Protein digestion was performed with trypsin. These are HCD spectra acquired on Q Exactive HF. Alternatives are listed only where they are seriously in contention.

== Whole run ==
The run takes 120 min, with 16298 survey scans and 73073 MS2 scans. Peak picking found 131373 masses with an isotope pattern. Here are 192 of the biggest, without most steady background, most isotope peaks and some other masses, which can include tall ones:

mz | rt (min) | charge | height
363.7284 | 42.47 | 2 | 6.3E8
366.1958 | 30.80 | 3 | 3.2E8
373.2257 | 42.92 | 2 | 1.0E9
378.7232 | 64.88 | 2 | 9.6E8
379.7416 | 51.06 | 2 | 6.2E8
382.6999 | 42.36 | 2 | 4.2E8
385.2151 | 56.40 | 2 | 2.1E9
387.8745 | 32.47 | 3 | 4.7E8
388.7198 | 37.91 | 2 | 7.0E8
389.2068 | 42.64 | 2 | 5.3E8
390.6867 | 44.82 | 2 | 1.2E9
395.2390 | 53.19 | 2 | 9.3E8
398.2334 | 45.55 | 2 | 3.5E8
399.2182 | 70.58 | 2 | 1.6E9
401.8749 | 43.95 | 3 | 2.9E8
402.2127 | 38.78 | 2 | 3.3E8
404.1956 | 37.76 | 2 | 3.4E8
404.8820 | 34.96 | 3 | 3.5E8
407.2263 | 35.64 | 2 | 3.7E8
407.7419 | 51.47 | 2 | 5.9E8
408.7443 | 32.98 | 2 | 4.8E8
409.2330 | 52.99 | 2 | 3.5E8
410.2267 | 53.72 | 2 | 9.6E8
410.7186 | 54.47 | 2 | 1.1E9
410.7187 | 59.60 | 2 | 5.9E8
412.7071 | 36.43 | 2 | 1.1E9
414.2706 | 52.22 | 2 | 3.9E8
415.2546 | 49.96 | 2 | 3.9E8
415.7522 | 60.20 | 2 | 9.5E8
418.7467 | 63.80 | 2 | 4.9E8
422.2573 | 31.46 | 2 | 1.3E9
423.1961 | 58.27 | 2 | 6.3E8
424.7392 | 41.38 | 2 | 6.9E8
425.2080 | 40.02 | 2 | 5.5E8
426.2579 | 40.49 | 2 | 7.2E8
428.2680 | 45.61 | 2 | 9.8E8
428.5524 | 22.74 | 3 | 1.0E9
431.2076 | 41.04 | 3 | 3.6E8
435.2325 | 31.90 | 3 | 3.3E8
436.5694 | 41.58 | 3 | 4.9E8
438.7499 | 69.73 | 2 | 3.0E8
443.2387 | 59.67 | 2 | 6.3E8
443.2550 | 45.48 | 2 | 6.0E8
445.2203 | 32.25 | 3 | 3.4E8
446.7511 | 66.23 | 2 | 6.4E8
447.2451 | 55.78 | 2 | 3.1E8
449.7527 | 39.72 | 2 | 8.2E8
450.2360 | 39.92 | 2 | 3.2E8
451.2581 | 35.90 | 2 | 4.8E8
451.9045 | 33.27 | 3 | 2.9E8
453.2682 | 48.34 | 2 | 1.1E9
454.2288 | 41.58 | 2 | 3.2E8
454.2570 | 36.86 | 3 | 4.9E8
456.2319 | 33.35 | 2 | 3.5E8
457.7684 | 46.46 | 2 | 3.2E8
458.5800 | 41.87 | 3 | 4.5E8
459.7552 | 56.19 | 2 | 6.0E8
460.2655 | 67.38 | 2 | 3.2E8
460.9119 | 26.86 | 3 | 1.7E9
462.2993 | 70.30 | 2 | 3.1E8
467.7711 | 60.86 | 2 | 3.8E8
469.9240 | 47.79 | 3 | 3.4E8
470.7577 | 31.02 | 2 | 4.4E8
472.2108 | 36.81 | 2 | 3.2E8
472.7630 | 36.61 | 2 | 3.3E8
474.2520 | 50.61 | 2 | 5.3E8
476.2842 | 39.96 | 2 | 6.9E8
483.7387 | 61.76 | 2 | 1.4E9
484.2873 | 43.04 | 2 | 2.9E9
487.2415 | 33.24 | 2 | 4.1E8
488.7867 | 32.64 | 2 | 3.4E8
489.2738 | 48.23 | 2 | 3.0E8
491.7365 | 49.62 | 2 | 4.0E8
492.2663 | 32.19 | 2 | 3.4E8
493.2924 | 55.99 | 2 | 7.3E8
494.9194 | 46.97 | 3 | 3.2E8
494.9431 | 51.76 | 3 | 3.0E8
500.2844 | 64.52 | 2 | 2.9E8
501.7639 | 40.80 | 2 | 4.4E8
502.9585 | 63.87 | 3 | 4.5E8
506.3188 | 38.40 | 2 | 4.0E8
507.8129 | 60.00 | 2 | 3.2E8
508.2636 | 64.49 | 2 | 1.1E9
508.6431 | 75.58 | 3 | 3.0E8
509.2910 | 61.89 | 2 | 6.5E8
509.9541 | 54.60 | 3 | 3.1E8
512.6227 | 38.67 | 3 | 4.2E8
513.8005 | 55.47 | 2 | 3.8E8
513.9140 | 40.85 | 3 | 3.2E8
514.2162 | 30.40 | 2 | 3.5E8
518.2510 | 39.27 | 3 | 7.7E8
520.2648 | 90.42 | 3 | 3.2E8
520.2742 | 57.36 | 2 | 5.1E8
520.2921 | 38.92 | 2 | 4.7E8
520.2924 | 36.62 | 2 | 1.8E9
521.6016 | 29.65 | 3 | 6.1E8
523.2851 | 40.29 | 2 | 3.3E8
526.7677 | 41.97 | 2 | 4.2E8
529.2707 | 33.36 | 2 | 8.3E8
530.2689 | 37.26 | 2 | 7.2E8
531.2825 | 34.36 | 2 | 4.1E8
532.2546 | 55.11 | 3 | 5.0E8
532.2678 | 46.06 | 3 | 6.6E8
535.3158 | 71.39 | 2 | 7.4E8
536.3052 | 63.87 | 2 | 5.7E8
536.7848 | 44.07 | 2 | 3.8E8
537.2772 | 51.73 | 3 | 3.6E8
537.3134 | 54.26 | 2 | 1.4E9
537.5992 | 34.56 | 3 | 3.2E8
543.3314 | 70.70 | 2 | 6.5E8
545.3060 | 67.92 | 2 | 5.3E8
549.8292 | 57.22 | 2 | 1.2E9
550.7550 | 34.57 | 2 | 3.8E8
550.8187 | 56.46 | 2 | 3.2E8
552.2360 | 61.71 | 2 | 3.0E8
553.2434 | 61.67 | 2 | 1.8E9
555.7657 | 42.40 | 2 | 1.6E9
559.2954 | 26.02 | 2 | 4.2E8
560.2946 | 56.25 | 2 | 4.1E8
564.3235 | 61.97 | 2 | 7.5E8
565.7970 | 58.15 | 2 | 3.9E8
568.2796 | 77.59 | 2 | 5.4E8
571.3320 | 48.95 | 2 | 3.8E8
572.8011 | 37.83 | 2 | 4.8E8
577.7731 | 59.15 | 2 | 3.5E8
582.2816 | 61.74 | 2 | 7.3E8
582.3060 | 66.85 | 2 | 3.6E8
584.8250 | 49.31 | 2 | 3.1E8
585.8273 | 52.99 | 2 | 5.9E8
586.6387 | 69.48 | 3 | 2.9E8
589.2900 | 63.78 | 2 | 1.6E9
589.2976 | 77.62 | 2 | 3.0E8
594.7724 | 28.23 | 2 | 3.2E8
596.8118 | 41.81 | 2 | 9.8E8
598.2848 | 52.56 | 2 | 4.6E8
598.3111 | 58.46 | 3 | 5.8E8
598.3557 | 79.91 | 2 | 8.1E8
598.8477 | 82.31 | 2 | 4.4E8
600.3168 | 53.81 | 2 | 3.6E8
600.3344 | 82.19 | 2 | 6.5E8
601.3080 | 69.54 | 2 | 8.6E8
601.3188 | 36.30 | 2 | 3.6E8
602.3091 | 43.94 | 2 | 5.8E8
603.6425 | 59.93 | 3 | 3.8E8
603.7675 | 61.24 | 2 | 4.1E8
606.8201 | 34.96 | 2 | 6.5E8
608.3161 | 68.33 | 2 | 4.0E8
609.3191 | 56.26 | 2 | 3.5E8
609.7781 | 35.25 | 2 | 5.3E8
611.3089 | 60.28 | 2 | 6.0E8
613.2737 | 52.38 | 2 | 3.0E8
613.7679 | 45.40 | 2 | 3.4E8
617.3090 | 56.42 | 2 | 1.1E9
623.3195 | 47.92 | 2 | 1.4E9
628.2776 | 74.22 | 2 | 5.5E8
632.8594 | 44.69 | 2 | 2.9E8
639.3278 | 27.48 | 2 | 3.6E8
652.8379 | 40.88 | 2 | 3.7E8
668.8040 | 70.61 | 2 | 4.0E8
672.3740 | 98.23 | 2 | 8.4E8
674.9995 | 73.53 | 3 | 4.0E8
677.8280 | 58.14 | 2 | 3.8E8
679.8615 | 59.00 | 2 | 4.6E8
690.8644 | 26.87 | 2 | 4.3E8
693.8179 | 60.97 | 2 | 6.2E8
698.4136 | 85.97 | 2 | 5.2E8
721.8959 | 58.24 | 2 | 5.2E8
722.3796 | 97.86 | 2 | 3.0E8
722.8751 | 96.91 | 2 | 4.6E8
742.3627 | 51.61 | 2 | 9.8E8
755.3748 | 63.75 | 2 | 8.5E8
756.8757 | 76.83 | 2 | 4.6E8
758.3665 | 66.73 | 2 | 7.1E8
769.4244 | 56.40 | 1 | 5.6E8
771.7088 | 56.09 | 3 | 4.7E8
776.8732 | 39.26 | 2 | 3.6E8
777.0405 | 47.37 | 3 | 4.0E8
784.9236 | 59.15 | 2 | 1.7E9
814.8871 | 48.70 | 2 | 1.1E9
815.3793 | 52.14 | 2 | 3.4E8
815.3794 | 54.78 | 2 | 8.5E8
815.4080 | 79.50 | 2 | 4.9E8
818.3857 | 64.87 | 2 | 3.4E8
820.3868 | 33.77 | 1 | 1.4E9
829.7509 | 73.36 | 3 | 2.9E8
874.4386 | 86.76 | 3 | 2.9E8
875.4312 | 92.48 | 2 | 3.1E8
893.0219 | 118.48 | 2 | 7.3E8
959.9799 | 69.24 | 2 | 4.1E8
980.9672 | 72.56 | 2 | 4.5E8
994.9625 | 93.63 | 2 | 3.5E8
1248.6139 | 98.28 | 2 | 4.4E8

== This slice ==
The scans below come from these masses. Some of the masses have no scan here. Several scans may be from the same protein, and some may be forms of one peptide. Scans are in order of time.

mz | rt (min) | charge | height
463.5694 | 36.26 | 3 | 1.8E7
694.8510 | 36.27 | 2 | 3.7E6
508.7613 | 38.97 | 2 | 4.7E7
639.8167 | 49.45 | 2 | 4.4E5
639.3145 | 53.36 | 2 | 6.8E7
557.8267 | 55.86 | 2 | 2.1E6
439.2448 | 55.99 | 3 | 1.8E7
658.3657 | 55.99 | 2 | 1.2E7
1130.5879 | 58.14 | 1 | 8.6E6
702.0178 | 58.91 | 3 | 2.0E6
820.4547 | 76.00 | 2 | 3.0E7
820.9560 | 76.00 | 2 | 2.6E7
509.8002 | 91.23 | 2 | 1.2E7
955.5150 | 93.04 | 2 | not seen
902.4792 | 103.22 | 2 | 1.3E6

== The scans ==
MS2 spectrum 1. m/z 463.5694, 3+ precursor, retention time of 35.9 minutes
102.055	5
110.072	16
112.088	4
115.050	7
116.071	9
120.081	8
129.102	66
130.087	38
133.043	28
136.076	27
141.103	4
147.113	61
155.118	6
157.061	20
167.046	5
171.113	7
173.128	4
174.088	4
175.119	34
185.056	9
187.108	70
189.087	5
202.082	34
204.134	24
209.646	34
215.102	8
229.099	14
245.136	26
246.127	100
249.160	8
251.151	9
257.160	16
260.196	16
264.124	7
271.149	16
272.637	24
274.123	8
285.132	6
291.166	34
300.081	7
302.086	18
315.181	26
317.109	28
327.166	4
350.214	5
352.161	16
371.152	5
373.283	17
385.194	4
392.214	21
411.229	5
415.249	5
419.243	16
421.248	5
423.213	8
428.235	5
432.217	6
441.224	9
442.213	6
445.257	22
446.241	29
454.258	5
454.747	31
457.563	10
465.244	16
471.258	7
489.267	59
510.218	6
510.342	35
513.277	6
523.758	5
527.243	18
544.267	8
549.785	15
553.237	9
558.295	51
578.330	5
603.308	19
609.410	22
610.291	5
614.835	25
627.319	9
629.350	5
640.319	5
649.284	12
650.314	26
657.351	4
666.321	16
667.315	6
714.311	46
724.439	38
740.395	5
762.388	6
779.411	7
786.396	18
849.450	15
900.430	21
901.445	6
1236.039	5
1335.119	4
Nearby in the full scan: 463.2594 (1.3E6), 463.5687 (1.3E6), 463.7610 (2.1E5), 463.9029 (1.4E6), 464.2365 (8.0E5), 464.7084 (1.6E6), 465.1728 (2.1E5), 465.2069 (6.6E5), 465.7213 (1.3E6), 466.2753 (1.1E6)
Top candidate: C(cam)LNRLENPTSGK
Confidence: 0.99
What each peak is:
| m/z | ion |
|---|---|
| 246.127 | a2 |
| 187.108 | y2-NH3 |
| 129.102 | y1-H2O |
| 147.113 | y1 |
| 489.267 | y5 |
| 558.295 | y10²⁺ |
| 130.087 | y1-NH3 |
| 291.166 | y3 |
| 133.043 | a1 |
| 245.136 | y5²⁺ |
| 614.835 | y11²⁺ |
| 204.134 | y2 |
| 272.637 | b4²⁺ |
| 392.214 | y4 |
| 900.430 | b7 |
| 603.308 | y6 |
| 527.243 | b4-NH3 |
| 786.396 | b6 |
| 549.785 | y10-NH3²⁺ |
| 457.563 | prec-H2O³⁺ |
| 544.267 | b4 |
| 274.123 | b2 |
| 264.124 | b4-NH3²⁺ |
| 471.258 | y5-H2O |
| 513.277 | int NRLE |
| 442.213 | b7-NH3²⁺ |
| 640.319 | b5-NH3 |
| 102.055 | imm E |
| 189.087 | int TS |
| 657.351 | b5 |
| 112.088 | imm R-NH3 |
Probable second peptide in the scan: SNDVHILK, 2+, precursor 463.26. Ions: b2 202.082, y2 260.196, b3 317.109, y3 373.283, y4 510.342, b5 553.237, y5 609.410, b6 666.321, y6 724.439

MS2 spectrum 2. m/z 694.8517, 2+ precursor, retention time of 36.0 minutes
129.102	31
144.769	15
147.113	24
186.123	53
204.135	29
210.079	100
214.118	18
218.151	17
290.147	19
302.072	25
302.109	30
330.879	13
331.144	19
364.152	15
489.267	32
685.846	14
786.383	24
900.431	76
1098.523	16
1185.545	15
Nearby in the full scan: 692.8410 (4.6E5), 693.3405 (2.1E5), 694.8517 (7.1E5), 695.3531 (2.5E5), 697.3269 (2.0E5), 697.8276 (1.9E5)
The same neutral mass as scan 1, in a different charge state and at about the same time. The peaks in common include that scan's b6, b7, y1, y2 and y5.
Top candidate: C(cam)LNRLENPTSGK
Confidence: 0.90
What each peak is:
| m/z | ion |
|---|---|
| 900.431 | b7 |
| 186.123 | y2-H2O |
| 489.267 | y5 |
| 129.102 | y1-H2O |
| 204.135 | y2 |
| 147.113 | y1 |
| 786.383 | b6 |
| 1098.523 | b9 |
| 1185.545 | b10 |
| 685.846 | prec-H2O²⁺ |

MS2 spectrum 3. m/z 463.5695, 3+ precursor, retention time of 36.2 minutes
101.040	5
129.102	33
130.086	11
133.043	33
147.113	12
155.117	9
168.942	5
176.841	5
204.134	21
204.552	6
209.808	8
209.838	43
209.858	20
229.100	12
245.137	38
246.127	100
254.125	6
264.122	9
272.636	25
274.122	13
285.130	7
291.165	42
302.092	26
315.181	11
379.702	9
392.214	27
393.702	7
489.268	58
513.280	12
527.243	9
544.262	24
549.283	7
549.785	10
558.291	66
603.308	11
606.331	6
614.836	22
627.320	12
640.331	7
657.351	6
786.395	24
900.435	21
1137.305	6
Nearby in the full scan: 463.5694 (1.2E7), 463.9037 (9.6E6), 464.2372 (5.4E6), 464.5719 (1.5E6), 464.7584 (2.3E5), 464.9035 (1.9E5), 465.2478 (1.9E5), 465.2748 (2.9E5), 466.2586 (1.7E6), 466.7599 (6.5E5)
The same precursor as scan 1 and at about the same time. The peaks in common include that scan's y2, y3, y4, y5, y5²⁺, y6, y10²⁺ and y11²⁺.
Top candidate: C(cam)LNRLENPTSGK
Confidence: 0.99
What each peak is:
| m/z | ion |
|---|---|
| 246.127 | a2 |
| 558.291 | y10²⁺ |
| 489.268 | y5 |
| 291.165 | y3 |
| 245.137 | y5²⁺ |
| 129.102 | y1-H2O |
| 133.043 | a1 |
| 392.214 | y4 |
| 272.636 | b4²⁺ |
| 544.262 | b4 |
| 786.395 | b6 |
| 614.836 | y11²⁺ |
| 204.134 | y2 |
| 900.435 | b7 |
| 274.122 | b2 |
| 513.280 | int NRLE |
| 147.113 | y1 |
| 603.308 | y6 |
| 130.086 | y1-NH3 |
| 549.785 | y10-NH3²⁺ |
| 264.122 | b4-NH3²⁺ |
| 527.243 | b4-NH3 |
| 393.702 | b6²⁺ |
| 640.331 | b5-NH3 |
| 549.283 | y10-H2O²⁺ |
| 657.351 | b5 |
| 606.331 | y11-NH3²⁺ |

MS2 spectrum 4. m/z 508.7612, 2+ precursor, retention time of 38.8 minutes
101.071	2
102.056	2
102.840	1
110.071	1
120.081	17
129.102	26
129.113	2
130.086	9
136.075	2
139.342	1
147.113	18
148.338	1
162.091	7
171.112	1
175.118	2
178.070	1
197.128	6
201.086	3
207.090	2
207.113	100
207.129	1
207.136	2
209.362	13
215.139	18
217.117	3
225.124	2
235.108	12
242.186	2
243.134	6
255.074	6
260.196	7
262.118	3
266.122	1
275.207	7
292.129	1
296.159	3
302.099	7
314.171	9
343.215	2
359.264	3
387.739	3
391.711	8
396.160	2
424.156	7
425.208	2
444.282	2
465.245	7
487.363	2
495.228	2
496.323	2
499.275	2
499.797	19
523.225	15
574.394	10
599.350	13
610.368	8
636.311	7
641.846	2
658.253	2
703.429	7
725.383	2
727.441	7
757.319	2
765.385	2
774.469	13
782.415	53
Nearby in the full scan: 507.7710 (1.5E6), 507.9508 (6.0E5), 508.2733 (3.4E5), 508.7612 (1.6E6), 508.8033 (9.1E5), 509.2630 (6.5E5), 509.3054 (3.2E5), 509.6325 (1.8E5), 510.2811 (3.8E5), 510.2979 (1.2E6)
Top candidate: SFGDNHVLK
Confidence: 0.99
What each peak is:
| m/z | ion |
|---|---|
| 207.113 | a2 |
| 782.415 | y7 |
| 129.102 | y1-H2O |
| 147.113 | y1 |
| 120.081 | imm F |
| 235.108 | b2 |
| 130.086 | y1-NH3 |
| 391.711 | y7²⁺ |
| 610.368 | y5 |
| 465.245 | y8²⁺ |
| 260.196 | y2 |
| 424.156 | int GDNH |
| 359.264 | y3 |
| 242.186 | y2-H2O |
| 765.385 | y7-NH3 |
| 757.319 | b7 |
| 658.253 | b6 |
| 496.323 | y4 |
| 292.129 | b3 |
| 110.071 | imm H |
Probable second peptide in the scan: ELAESVIKK, 2+, precursor 508.80. Ions: b2 243.134, y2 275.207, b3 314.171, y4 487.363, y5 574.394, y6 703.429, y7 774.469

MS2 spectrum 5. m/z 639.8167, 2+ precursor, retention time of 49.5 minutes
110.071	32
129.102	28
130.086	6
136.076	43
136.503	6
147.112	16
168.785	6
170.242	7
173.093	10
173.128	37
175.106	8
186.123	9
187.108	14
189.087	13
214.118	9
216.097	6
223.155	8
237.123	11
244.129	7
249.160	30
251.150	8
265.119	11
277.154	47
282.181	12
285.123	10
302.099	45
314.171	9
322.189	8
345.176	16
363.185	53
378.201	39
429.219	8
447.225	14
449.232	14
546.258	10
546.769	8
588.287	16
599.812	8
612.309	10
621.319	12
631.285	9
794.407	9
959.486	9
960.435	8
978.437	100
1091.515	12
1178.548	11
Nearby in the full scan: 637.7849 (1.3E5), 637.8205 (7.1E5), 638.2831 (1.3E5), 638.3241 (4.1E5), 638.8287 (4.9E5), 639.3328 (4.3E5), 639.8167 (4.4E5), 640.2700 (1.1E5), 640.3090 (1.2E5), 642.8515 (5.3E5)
Top candidate: VSIDGEDISNTK selected as M+1
Confidence: 0.90
What each peak is:
| m/z | ion |
|---|---|
| 978.437 | y9 |
| 302.099 | int DGE |
| 129.102 | y1-H2O |
| 345.176 | y3-NH3 |
| 147.112 | y1 |
| 449.232 | y4 |
| 187.108 | b2 |
| 1091.515 | y10 |
| 282.181 | b3-H2O |
| 1178.548 | y11 |
| 546.258 | y10²⁺ |
| 960.435 | y9-H2O |
| 130.086 | y1-NH3 |

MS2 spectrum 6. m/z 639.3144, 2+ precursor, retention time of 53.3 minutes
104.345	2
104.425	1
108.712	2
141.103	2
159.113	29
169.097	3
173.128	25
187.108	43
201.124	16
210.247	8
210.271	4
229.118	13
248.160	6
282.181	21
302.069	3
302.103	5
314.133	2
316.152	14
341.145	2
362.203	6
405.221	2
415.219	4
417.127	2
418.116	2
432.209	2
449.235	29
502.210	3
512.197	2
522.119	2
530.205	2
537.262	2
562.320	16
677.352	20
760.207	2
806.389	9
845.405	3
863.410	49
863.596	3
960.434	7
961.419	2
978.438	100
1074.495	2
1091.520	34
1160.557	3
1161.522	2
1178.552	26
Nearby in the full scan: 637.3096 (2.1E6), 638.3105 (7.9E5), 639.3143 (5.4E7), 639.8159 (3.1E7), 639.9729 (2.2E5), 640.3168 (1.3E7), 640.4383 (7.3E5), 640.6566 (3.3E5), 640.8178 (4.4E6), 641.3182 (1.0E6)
Top candidate: VSIDGEDISNTK
Confidence: 0.99
What each peak is:
| m/z | ion |
|---|---|
| 978.438 | y9 |
| 863.410 | y8 |
| 187.108 | b2 |
| 1091.520 | y10 |
| 159.113 | a2 |
| 449.235 | y4 |
| 1178.552 | y11 |
| 173.128 | int SI-CO |
| 282.181 | b3-H2O |
| 677.352 | y6 |
| 201.124 | int SI |
| 562.320 | y5 |
| 316.152 | int SID |
| 229.118 | int ID |
| 806.389 | y7 |
| 960.434 | y9-H2O |
| 362.203 | y3 |
| 248.160 | y2 |
| 415.219 | b4 |
| 169.097 | b2-H2O |
| 845.405 | y8-H2O |
| 417.127 | int DGED |
| 1161.522 | y11-NH3 |
| 1074.495 | y10-NH3 |
| 537.262 | y10-H2O²⁺ |
| 432.209 | y8²⁺ |
| 961.419 | y9-NH3 |

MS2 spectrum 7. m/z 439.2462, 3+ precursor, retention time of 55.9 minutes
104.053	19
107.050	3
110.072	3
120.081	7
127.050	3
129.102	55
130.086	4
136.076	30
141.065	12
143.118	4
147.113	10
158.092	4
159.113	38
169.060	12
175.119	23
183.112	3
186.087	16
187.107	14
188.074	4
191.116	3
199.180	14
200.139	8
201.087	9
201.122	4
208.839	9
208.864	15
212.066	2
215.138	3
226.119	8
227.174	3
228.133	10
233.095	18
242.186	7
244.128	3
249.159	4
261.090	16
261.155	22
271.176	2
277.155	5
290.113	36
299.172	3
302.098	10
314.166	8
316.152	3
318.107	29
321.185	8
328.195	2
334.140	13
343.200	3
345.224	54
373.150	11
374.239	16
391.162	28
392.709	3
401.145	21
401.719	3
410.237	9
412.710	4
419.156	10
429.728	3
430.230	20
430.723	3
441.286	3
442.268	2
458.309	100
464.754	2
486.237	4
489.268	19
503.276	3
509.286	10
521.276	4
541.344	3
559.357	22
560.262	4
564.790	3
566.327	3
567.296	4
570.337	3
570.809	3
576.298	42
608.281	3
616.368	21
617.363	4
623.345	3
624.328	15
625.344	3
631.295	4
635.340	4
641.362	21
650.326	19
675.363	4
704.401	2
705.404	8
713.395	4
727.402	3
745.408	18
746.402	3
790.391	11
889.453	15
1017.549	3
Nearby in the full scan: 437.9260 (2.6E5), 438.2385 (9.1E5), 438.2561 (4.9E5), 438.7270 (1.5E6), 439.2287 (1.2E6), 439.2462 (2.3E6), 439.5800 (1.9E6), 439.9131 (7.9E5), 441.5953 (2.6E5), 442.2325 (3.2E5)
Top candidate: ANLKVDVSDLNK
Confidence: 0.99
What each peak is:
| m/z | ion |
|---|---|
| 129.102 | y1-H2O |
| 576.298 | y5 |
| 261.155 | y2 |
| 641.362 | b6 |
| 489.268 | y4 |
| 186.087 | b2 |
| 374.239 | y3 |
| 889.453 | y8 |
| 624.328 | b6-NH3 |
| 169.060 | b2-NH3 |
| 790.391 | y7 |
| 147.113 | y1 |
| 509.286 | y9²⁺ |
| 410.237 | b4-NH3 |
| 321.185 | b6²⁺ |
| 675.363 | y6 |
| 158.092 | a2 |
| 130.086 | y1-NH3 |
| 244.128 | y2-NH3 |
| 316.152 | int SDL |
| 299.172 | b3 |
| 623.345 | b6-H2O |
| 1017.549 | y9 |
| 442.268 | int KVDV |
| 271.176 | a3 |

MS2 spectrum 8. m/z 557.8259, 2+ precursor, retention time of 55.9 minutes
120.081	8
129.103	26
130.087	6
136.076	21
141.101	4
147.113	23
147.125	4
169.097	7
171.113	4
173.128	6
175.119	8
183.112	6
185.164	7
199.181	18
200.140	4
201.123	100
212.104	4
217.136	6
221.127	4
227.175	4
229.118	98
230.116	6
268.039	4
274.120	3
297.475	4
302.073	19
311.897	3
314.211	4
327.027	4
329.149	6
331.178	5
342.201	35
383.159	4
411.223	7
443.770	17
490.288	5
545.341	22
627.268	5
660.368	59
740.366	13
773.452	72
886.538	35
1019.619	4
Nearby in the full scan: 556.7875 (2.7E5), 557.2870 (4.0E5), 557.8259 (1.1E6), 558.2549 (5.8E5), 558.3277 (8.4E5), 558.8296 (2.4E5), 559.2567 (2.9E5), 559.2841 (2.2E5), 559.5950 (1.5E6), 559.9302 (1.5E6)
Top candidate: DLLLDGNKVK
Confidence: 0.90
What each peak is:
| m/z | ion |
|---|---|
| 201.123 | a2 |
| 229.118 | b2 |
| 773.452 | y7 |
| 660.368 | y6 |
| 342.201 | b3 |
| 886.538 | y8 |
| 129.103 | y1-H2O |
| 147.113 | y1 |
| 545.341 | y5 |
| 199.181 | int LL-CO |
| 443.770 | y8²⁺ |
| 130.087 | y1-NH3 |
| 314.211 | a3 |
| 227.175 | int LL |

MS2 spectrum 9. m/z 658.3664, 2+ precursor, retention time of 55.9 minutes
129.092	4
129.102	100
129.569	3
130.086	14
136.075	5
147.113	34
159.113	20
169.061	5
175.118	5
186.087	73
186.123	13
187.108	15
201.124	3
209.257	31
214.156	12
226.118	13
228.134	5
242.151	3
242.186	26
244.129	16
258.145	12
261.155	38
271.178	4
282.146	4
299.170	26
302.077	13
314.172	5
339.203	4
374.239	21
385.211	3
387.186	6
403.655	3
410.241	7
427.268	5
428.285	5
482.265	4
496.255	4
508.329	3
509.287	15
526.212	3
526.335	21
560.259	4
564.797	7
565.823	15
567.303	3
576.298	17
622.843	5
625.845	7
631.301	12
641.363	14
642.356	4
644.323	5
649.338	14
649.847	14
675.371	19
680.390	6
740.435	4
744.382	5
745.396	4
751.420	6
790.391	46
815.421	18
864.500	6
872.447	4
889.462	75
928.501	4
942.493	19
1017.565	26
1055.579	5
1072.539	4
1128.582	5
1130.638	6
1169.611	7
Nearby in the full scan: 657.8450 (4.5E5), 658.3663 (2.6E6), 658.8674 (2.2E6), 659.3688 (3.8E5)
The same neutral mass as scan 7, in a different charge state and at about the same time. The peaks in common include scan 7's y2, y3, y5, y6, y7, y8, y9 and y9²⁺.
Top candidate: ANLKVDVSDLNK
Confidence: 0.99
What each peak is:
| m/z | ion |
|---|---|
| 129.102 | y1-H2O |
| 889.462 | y8 |
| 186.087 | b2 |
| 790.391 | y7 |
| 261.155 | y2 |
| 147.113 | y1 |
| 1017.565 | y9 |
| 242.186 | int LK |
| 299.170 | b3 |
| 374.239 | y3 |
| 526.335 | b5 |
| 675.371 | y6 |
| 942.493 | b9 |
| 576.298 | y5 |
| 244.129 | y2-NH3 |
| 565.823 | y10²⁺ |
| 509.287 | y9²⁺ |
| 641.363 | b6 |
| 649.847 | prec-NH3²⁺ |
| 130.086 | y1-NH3 |
| 410.241 | b4-NH3 |
| 1169.611 | b11 |
| 387.186 | y7-NH3²⁺ |
| 1130.638 | y10 |
| 622.843 | y11²⁺ |
| 1055.579 | b10 |
| 427.268 | b4 |
| 169.061 | b2-NH3 |
| 314.172 | int VDV |
| 228.134 | int NL |
| 271.178 | a3 |
| 282.146 | b3-NH3 |
| 740.435 | b7 |
| 872.447 | y8-NH3 |
| 508.329 | b5-H2O |
Probable second peptide in the scan: SVAELALAHTM(ox)R, 2+, precursor 657.84. Ions: y1 175.118, b2 187.108, b3 258.145, y4 560.259, y5 631.301, y6 744.382, y7 815.421, y8 928.501, y10 1128.582

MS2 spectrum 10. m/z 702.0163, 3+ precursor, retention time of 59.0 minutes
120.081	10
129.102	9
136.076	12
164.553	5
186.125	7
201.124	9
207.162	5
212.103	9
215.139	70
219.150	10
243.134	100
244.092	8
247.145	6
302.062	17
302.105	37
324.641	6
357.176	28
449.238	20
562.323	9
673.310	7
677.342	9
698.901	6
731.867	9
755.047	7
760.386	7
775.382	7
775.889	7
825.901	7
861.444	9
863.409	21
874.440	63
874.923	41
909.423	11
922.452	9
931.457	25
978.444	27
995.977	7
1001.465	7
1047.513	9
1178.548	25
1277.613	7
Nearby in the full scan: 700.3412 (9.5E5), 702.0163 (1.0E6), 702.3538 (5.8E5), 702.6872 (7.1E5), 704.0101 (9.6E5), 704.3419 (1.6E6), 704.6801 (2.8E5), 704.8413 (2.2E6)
Compared with scan 6, the neutral mass is about 826.41 Da heavier. The peaks in common include scan 6's y4, y5, y6, y8, y9 and y11.
Top candidate: LENPTSGKVSIDGEDISNTK
Confidence: 0.99
What each peak is:
| m/z | ion |
|---|---|
| 243.134 | b2 |
| 215.139 | a2 |
| 874.440 | y17²⁺ |
| 357.176 | b3 |
| 978.444 | y9 |
| 1178.548 | y11 |
| 931.457 | y18²⁺ |
| 863.409 | y8 |
| 449.238 | y4 |
| 562.323 | y5 |
| 129.102 | y1-H2O |
| 212.103 | int NP |
| 677.342 | y6 |
| 201.124 | int SI |
| 731.867 | y14²⁺ |
| 922.452 | y18-H2O²⁺ |
| 244.092 | int EN |
| 995.977 | y19²⁺ |
| 775.889 | y15²⁺ 13C |
| 825.901 | y16²⁺ |
| 186.125 | int GK |
| 1277.613 | y12 |
| 775.382 | y15²⁺ |

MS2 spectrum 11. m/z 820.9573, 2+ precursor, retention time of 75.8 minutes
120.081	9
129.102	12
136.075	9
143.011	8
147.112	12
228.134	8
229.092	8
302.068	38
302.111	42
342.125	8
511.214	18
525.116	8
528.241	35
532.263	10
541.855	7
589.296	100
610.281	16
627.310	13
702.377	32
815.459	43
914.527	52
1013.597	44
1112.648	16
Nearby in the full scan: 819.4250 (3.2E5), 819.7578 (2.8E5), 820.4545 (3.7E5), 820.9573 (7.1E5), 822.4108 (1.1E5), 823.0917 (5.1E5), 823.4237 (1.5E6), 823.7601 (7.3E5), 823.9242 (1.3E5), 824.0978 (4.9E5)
Top candidate: VANNEVVVLIGPSGSGK selected as M+1
Confidence: 0.99
What each peak is:
| m/z | ion |
|---|---|
| 589.296 | y7 |
| 914.527 | y10 |
| 1013.597 | y11 |
| 815.459 | y9 |
| 528.241 | b5 |
| 702.377 | y8 |
| 511.214 | b5-NH3 |
| 610.281 | b6-NH3 |
| 627.310 | b6 |
| 147.112 | y1 |
| 129.102 | y1-H2O |
| 229.092 | int NN |

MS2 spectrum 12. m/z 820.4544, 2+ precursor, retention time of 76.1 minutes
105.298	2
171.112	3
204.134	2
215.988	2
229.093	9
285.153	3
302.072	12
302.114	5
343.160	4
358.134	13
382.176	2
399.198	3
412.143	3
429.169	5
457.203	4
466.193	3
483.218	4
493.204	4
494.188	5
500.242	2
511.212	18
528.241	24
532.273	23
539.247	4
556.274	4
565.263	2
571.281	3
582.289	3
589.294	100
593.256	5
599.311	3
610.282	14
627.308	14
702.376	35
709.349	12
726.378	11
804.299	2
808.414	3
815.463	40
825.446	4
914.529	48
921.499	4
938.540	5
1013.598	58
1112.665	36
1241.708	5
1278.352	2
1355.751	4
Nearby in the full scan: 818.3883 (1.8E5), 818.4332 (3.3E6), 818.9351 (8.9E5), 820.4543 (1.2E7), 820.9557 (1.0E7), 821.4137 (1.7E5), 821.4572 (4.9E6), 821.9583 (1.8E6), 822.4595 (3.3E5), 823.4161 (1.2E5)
Top candidate: VANNEVVVLIGPSGSGK
Confidence: 0.99
What each peak is:
| m/z | ion |
|---|---|
| 589.294 | y7 |
| 1013.598 | y11 |
| 914.529 | y10 |
| 815.463 | y9 |
| 1112.665 | y12 |
| 702.376 | y8 |
| 528.241 | b5 |
| 532.273 | y6 |
| 511.212 | b5-NH3 |
| 627.308 | b6 |
| 610.282 | b6-NH3 |
| 358.134 | int NNE |
| 709.349 | b7-NH3 |
| 726.378 | b7 |
| 229.093 | int NN |
| 1241.708 | y13 |
| 429.169 | int ANNE |
| 921.499 | b9-NH3 |
| 457.203 | int NNEV |
| 343.160 | int NEV |
| 1355.751 | y14 |
| 825.446 | b8 |
| 808.414 | b8-NH3 |
| 399.198 | b4 |
| 571.281 | y7-H2O |
| 171.112 | b2 |
| 599.311 | a6 |
| 285.153 | b3 |
| 382.176 | b4-NH3 |
| 500.242 | a5 |
| 204.134 | y2 |

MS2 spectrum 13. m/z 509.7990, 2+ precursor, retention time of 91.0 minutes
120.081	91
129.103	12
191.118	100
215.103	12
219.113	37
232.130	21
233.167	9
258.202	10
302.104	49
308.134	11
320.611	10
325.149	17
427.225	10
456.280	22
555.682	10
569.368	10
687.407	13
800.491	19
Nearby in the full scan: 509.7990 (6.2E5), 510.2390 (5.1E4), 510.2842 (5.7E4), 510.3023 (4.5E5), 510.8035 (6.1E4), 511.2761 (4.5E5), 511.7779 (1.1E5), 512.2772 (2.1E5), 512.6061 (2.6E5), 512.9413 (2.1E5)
Top candidate: AFLDKVINV
Confidence: 0.90
What each peak is:
| m/z | ion |
|---|---|
| 191.118 | a2 |
| 120.081 | imm F |
| 219.113 | b2 |
| 456.280 | int LDKV |
| 232.130 | y2 |
| 800.491 | y7 |
| 687.407 | y6 |
| 215.103 | y2-NH3 |

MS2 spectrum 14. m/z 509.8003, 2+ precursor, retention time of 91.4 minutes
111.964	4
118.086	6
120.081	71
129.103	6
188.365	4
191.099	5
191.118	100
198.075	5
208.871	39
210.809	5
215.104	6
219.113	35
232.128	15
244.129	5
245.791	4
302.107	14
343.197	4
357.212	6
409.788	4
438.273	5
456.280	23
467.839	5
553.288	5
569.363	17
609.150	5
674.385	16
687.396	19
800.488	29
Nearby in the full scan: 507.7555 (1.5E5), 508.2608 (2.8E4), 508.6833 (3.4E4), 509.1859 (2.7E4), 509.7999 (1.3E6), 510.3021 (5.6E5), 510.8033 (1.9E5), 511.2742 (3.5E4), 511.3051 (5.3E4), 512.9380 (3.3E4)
The same precursor as scan 13 and at about the same time. Shared peaks include scan 13's b2, y2, y6 and y7.
Top candidate: AFLDKVINV
Confidence: 0.99
What each peak is:
| m/z | ion |
|---|---|
| 191.118 | a2 |
| 120.081 | imm F |
| 219.113 | b2 |
| 800.488 | y7 |
| 456.280 | int LDKV |
| 687.396 | y6 |
| 674.385 | b6 |
| 232.128 | y2 |
| 215.104 | y2-NH3 |
| 357.212 | int LDK |
| 118.086 | y1 |
| 244.129 | int DK |
| 343.197 | int DKV |

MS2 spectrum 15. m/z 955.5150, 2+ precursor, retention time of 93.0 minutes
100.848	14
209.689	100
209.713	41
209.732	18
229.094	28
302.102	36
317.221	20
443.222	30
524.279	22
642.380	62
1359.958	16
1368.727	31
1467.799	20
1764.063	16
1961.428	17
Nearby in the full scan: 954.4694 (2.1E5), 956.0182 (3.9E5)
Top candidate: NNLTVGENIELAPVELGK
Confidence: 0.90
What each peak is:
| m/z | ion |
|---|---|
| 642.380 | y6 |
| 1368.727 | y13 |
| 443.222 | b4 |
| 229.094 | b2 |
| 524.279 | b5-H2O |
| 1467.799 | y14 |
| 317.221 | y3 |

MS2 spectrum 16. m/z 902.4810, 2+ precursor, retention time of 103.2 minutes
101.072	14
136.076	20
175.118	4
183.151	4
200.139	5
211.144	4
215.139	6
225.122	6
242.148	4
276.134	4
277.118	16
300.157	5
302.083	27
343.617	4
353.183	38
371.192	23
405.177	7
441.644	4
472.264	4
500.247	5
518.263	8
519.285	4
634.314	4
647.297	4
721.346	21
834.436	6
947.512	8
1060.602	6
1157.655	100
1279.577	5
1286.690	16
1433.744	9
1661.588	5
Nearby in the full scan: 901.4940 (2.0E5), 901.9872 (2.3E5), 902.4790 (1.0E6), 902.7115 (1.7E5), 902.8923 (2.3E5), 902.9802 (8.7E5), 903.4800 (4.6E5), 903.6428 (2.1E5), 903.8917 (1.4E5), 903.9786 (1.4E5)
Top candidate: ELQFEPILISDATATR
Confidence: 0.99
What each peak is:
| m/z | ion |
|---|---|
| 1157.655 | y11 |
| 353.183 | b3-H2O |
| 371.192 | b3 |
| 721.346 | y7 |
| 1286.690 | y12 |
| 277.118 | int FE |
| 101.072 | imm Q |
| 1433.744 | y13 |
| 518.263 | b4 |
| 947.512 | y9 |
| 405.177 | int QFE |
| 1060.602 | y10 |
| 834.436 | y8 |
| 225.122 | b2-H2O |
| 215.139 | a2 |
| 500.247 | b4-H2O |
| 634.314 | y6 |
| 276.134 | int QF |
| 519.285 | y5 |
| 211.144 | int PI |
| 175.118 | y1 |
| 242.148 | int LQ |
| 183.151 | int PI-CO |
| 647.297 | b5 |

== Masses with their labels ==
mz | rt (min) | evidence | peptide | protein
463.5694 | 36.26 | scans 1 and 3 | C(cam)LNRLENPTSGK | Peptide ABC transporter ATP-binding protein (A0A3Q8CME6)
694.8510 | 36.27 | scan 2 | C(cam)LNRLENPTSGK | Peptide ABC transporter ATP-binding protein (A0A3Q8CME6)
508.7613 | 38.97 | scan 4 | SFGDNHVLK | Peptide ABC transporter ATP-binding protein (A0A3Q8CME6)
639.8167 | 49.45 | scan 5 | VSIDGEDISNTK selected as M+1 | Peptide ABC transporter ATP-binding protein (A0A3Q8CME6)
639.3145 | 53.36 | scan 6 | VSIDGEDISNTK | Peptide ABC transporter ATP-binding protein (A0A3Q8CME6)
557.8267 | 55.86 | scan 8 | DLLLDGNKVK | Cysteine hydrolase (A0A3S6QM77)
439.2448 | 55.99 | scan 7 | ANLKVDVSDLNK | Peptide ABC transporter ATP-binding protein (A0A3Q8CME6)
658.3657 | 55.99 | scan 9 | ANLKVDVSDLNK | Peptide ABC transporter ATP-binding protein (A0A3Q8CME6)
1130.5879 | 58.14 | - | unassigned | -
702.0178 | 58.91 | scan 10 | LENPTSGKVSIDGEDISNTK | Peptide ABC transporter ATP-binding protein (A0A3Q8CME6)
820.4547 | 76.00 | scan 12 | VANNEVVVLIGPSGSGK | Peptide ABC transporter ATP-binding protein (A0A3Q8CME6)
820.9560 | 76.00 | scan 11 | VANNEVVVLIGPSGSGK selected as M+1 | Peptide ABC transporter ATP-binding protein (A0A3Q8CME6)
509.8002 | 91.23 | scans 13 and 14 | AFLDKVINV | Peptide ABC transporter ATP-binding protein (A0A3Q8CME6)
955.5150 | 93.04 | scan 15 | NNLTVGENIELAPVELGK | Peptide ABC transporter ATP-binding protein (A0A3Q8CME6)
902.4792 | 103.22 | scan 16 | ELQFEPILISDATATR | Cysteine hydrolase (A0A3S6QM77)

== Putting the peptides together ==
- Scans 1, 2, 3, 4, 5, 6, 7, 9, 10, 11, 12, 13, 14 and 15: 8 peptides of Peptide ABC transporter ATP-binding protein (BSQ49_09250, A0A3Q8CME6, Liquorilactobacillus hordei). These scans cover residues 2-22, 28-44, 50-73, 94-111 and 238-246 of its 246 residues.
- Scans 8 and 16: 2 peptides of Cysteine hydrolase (BSQ49_01790, A0A3S6QM77, Liquorilactobacillus hordei). These scans cover residues 128-153 of its 179 residues.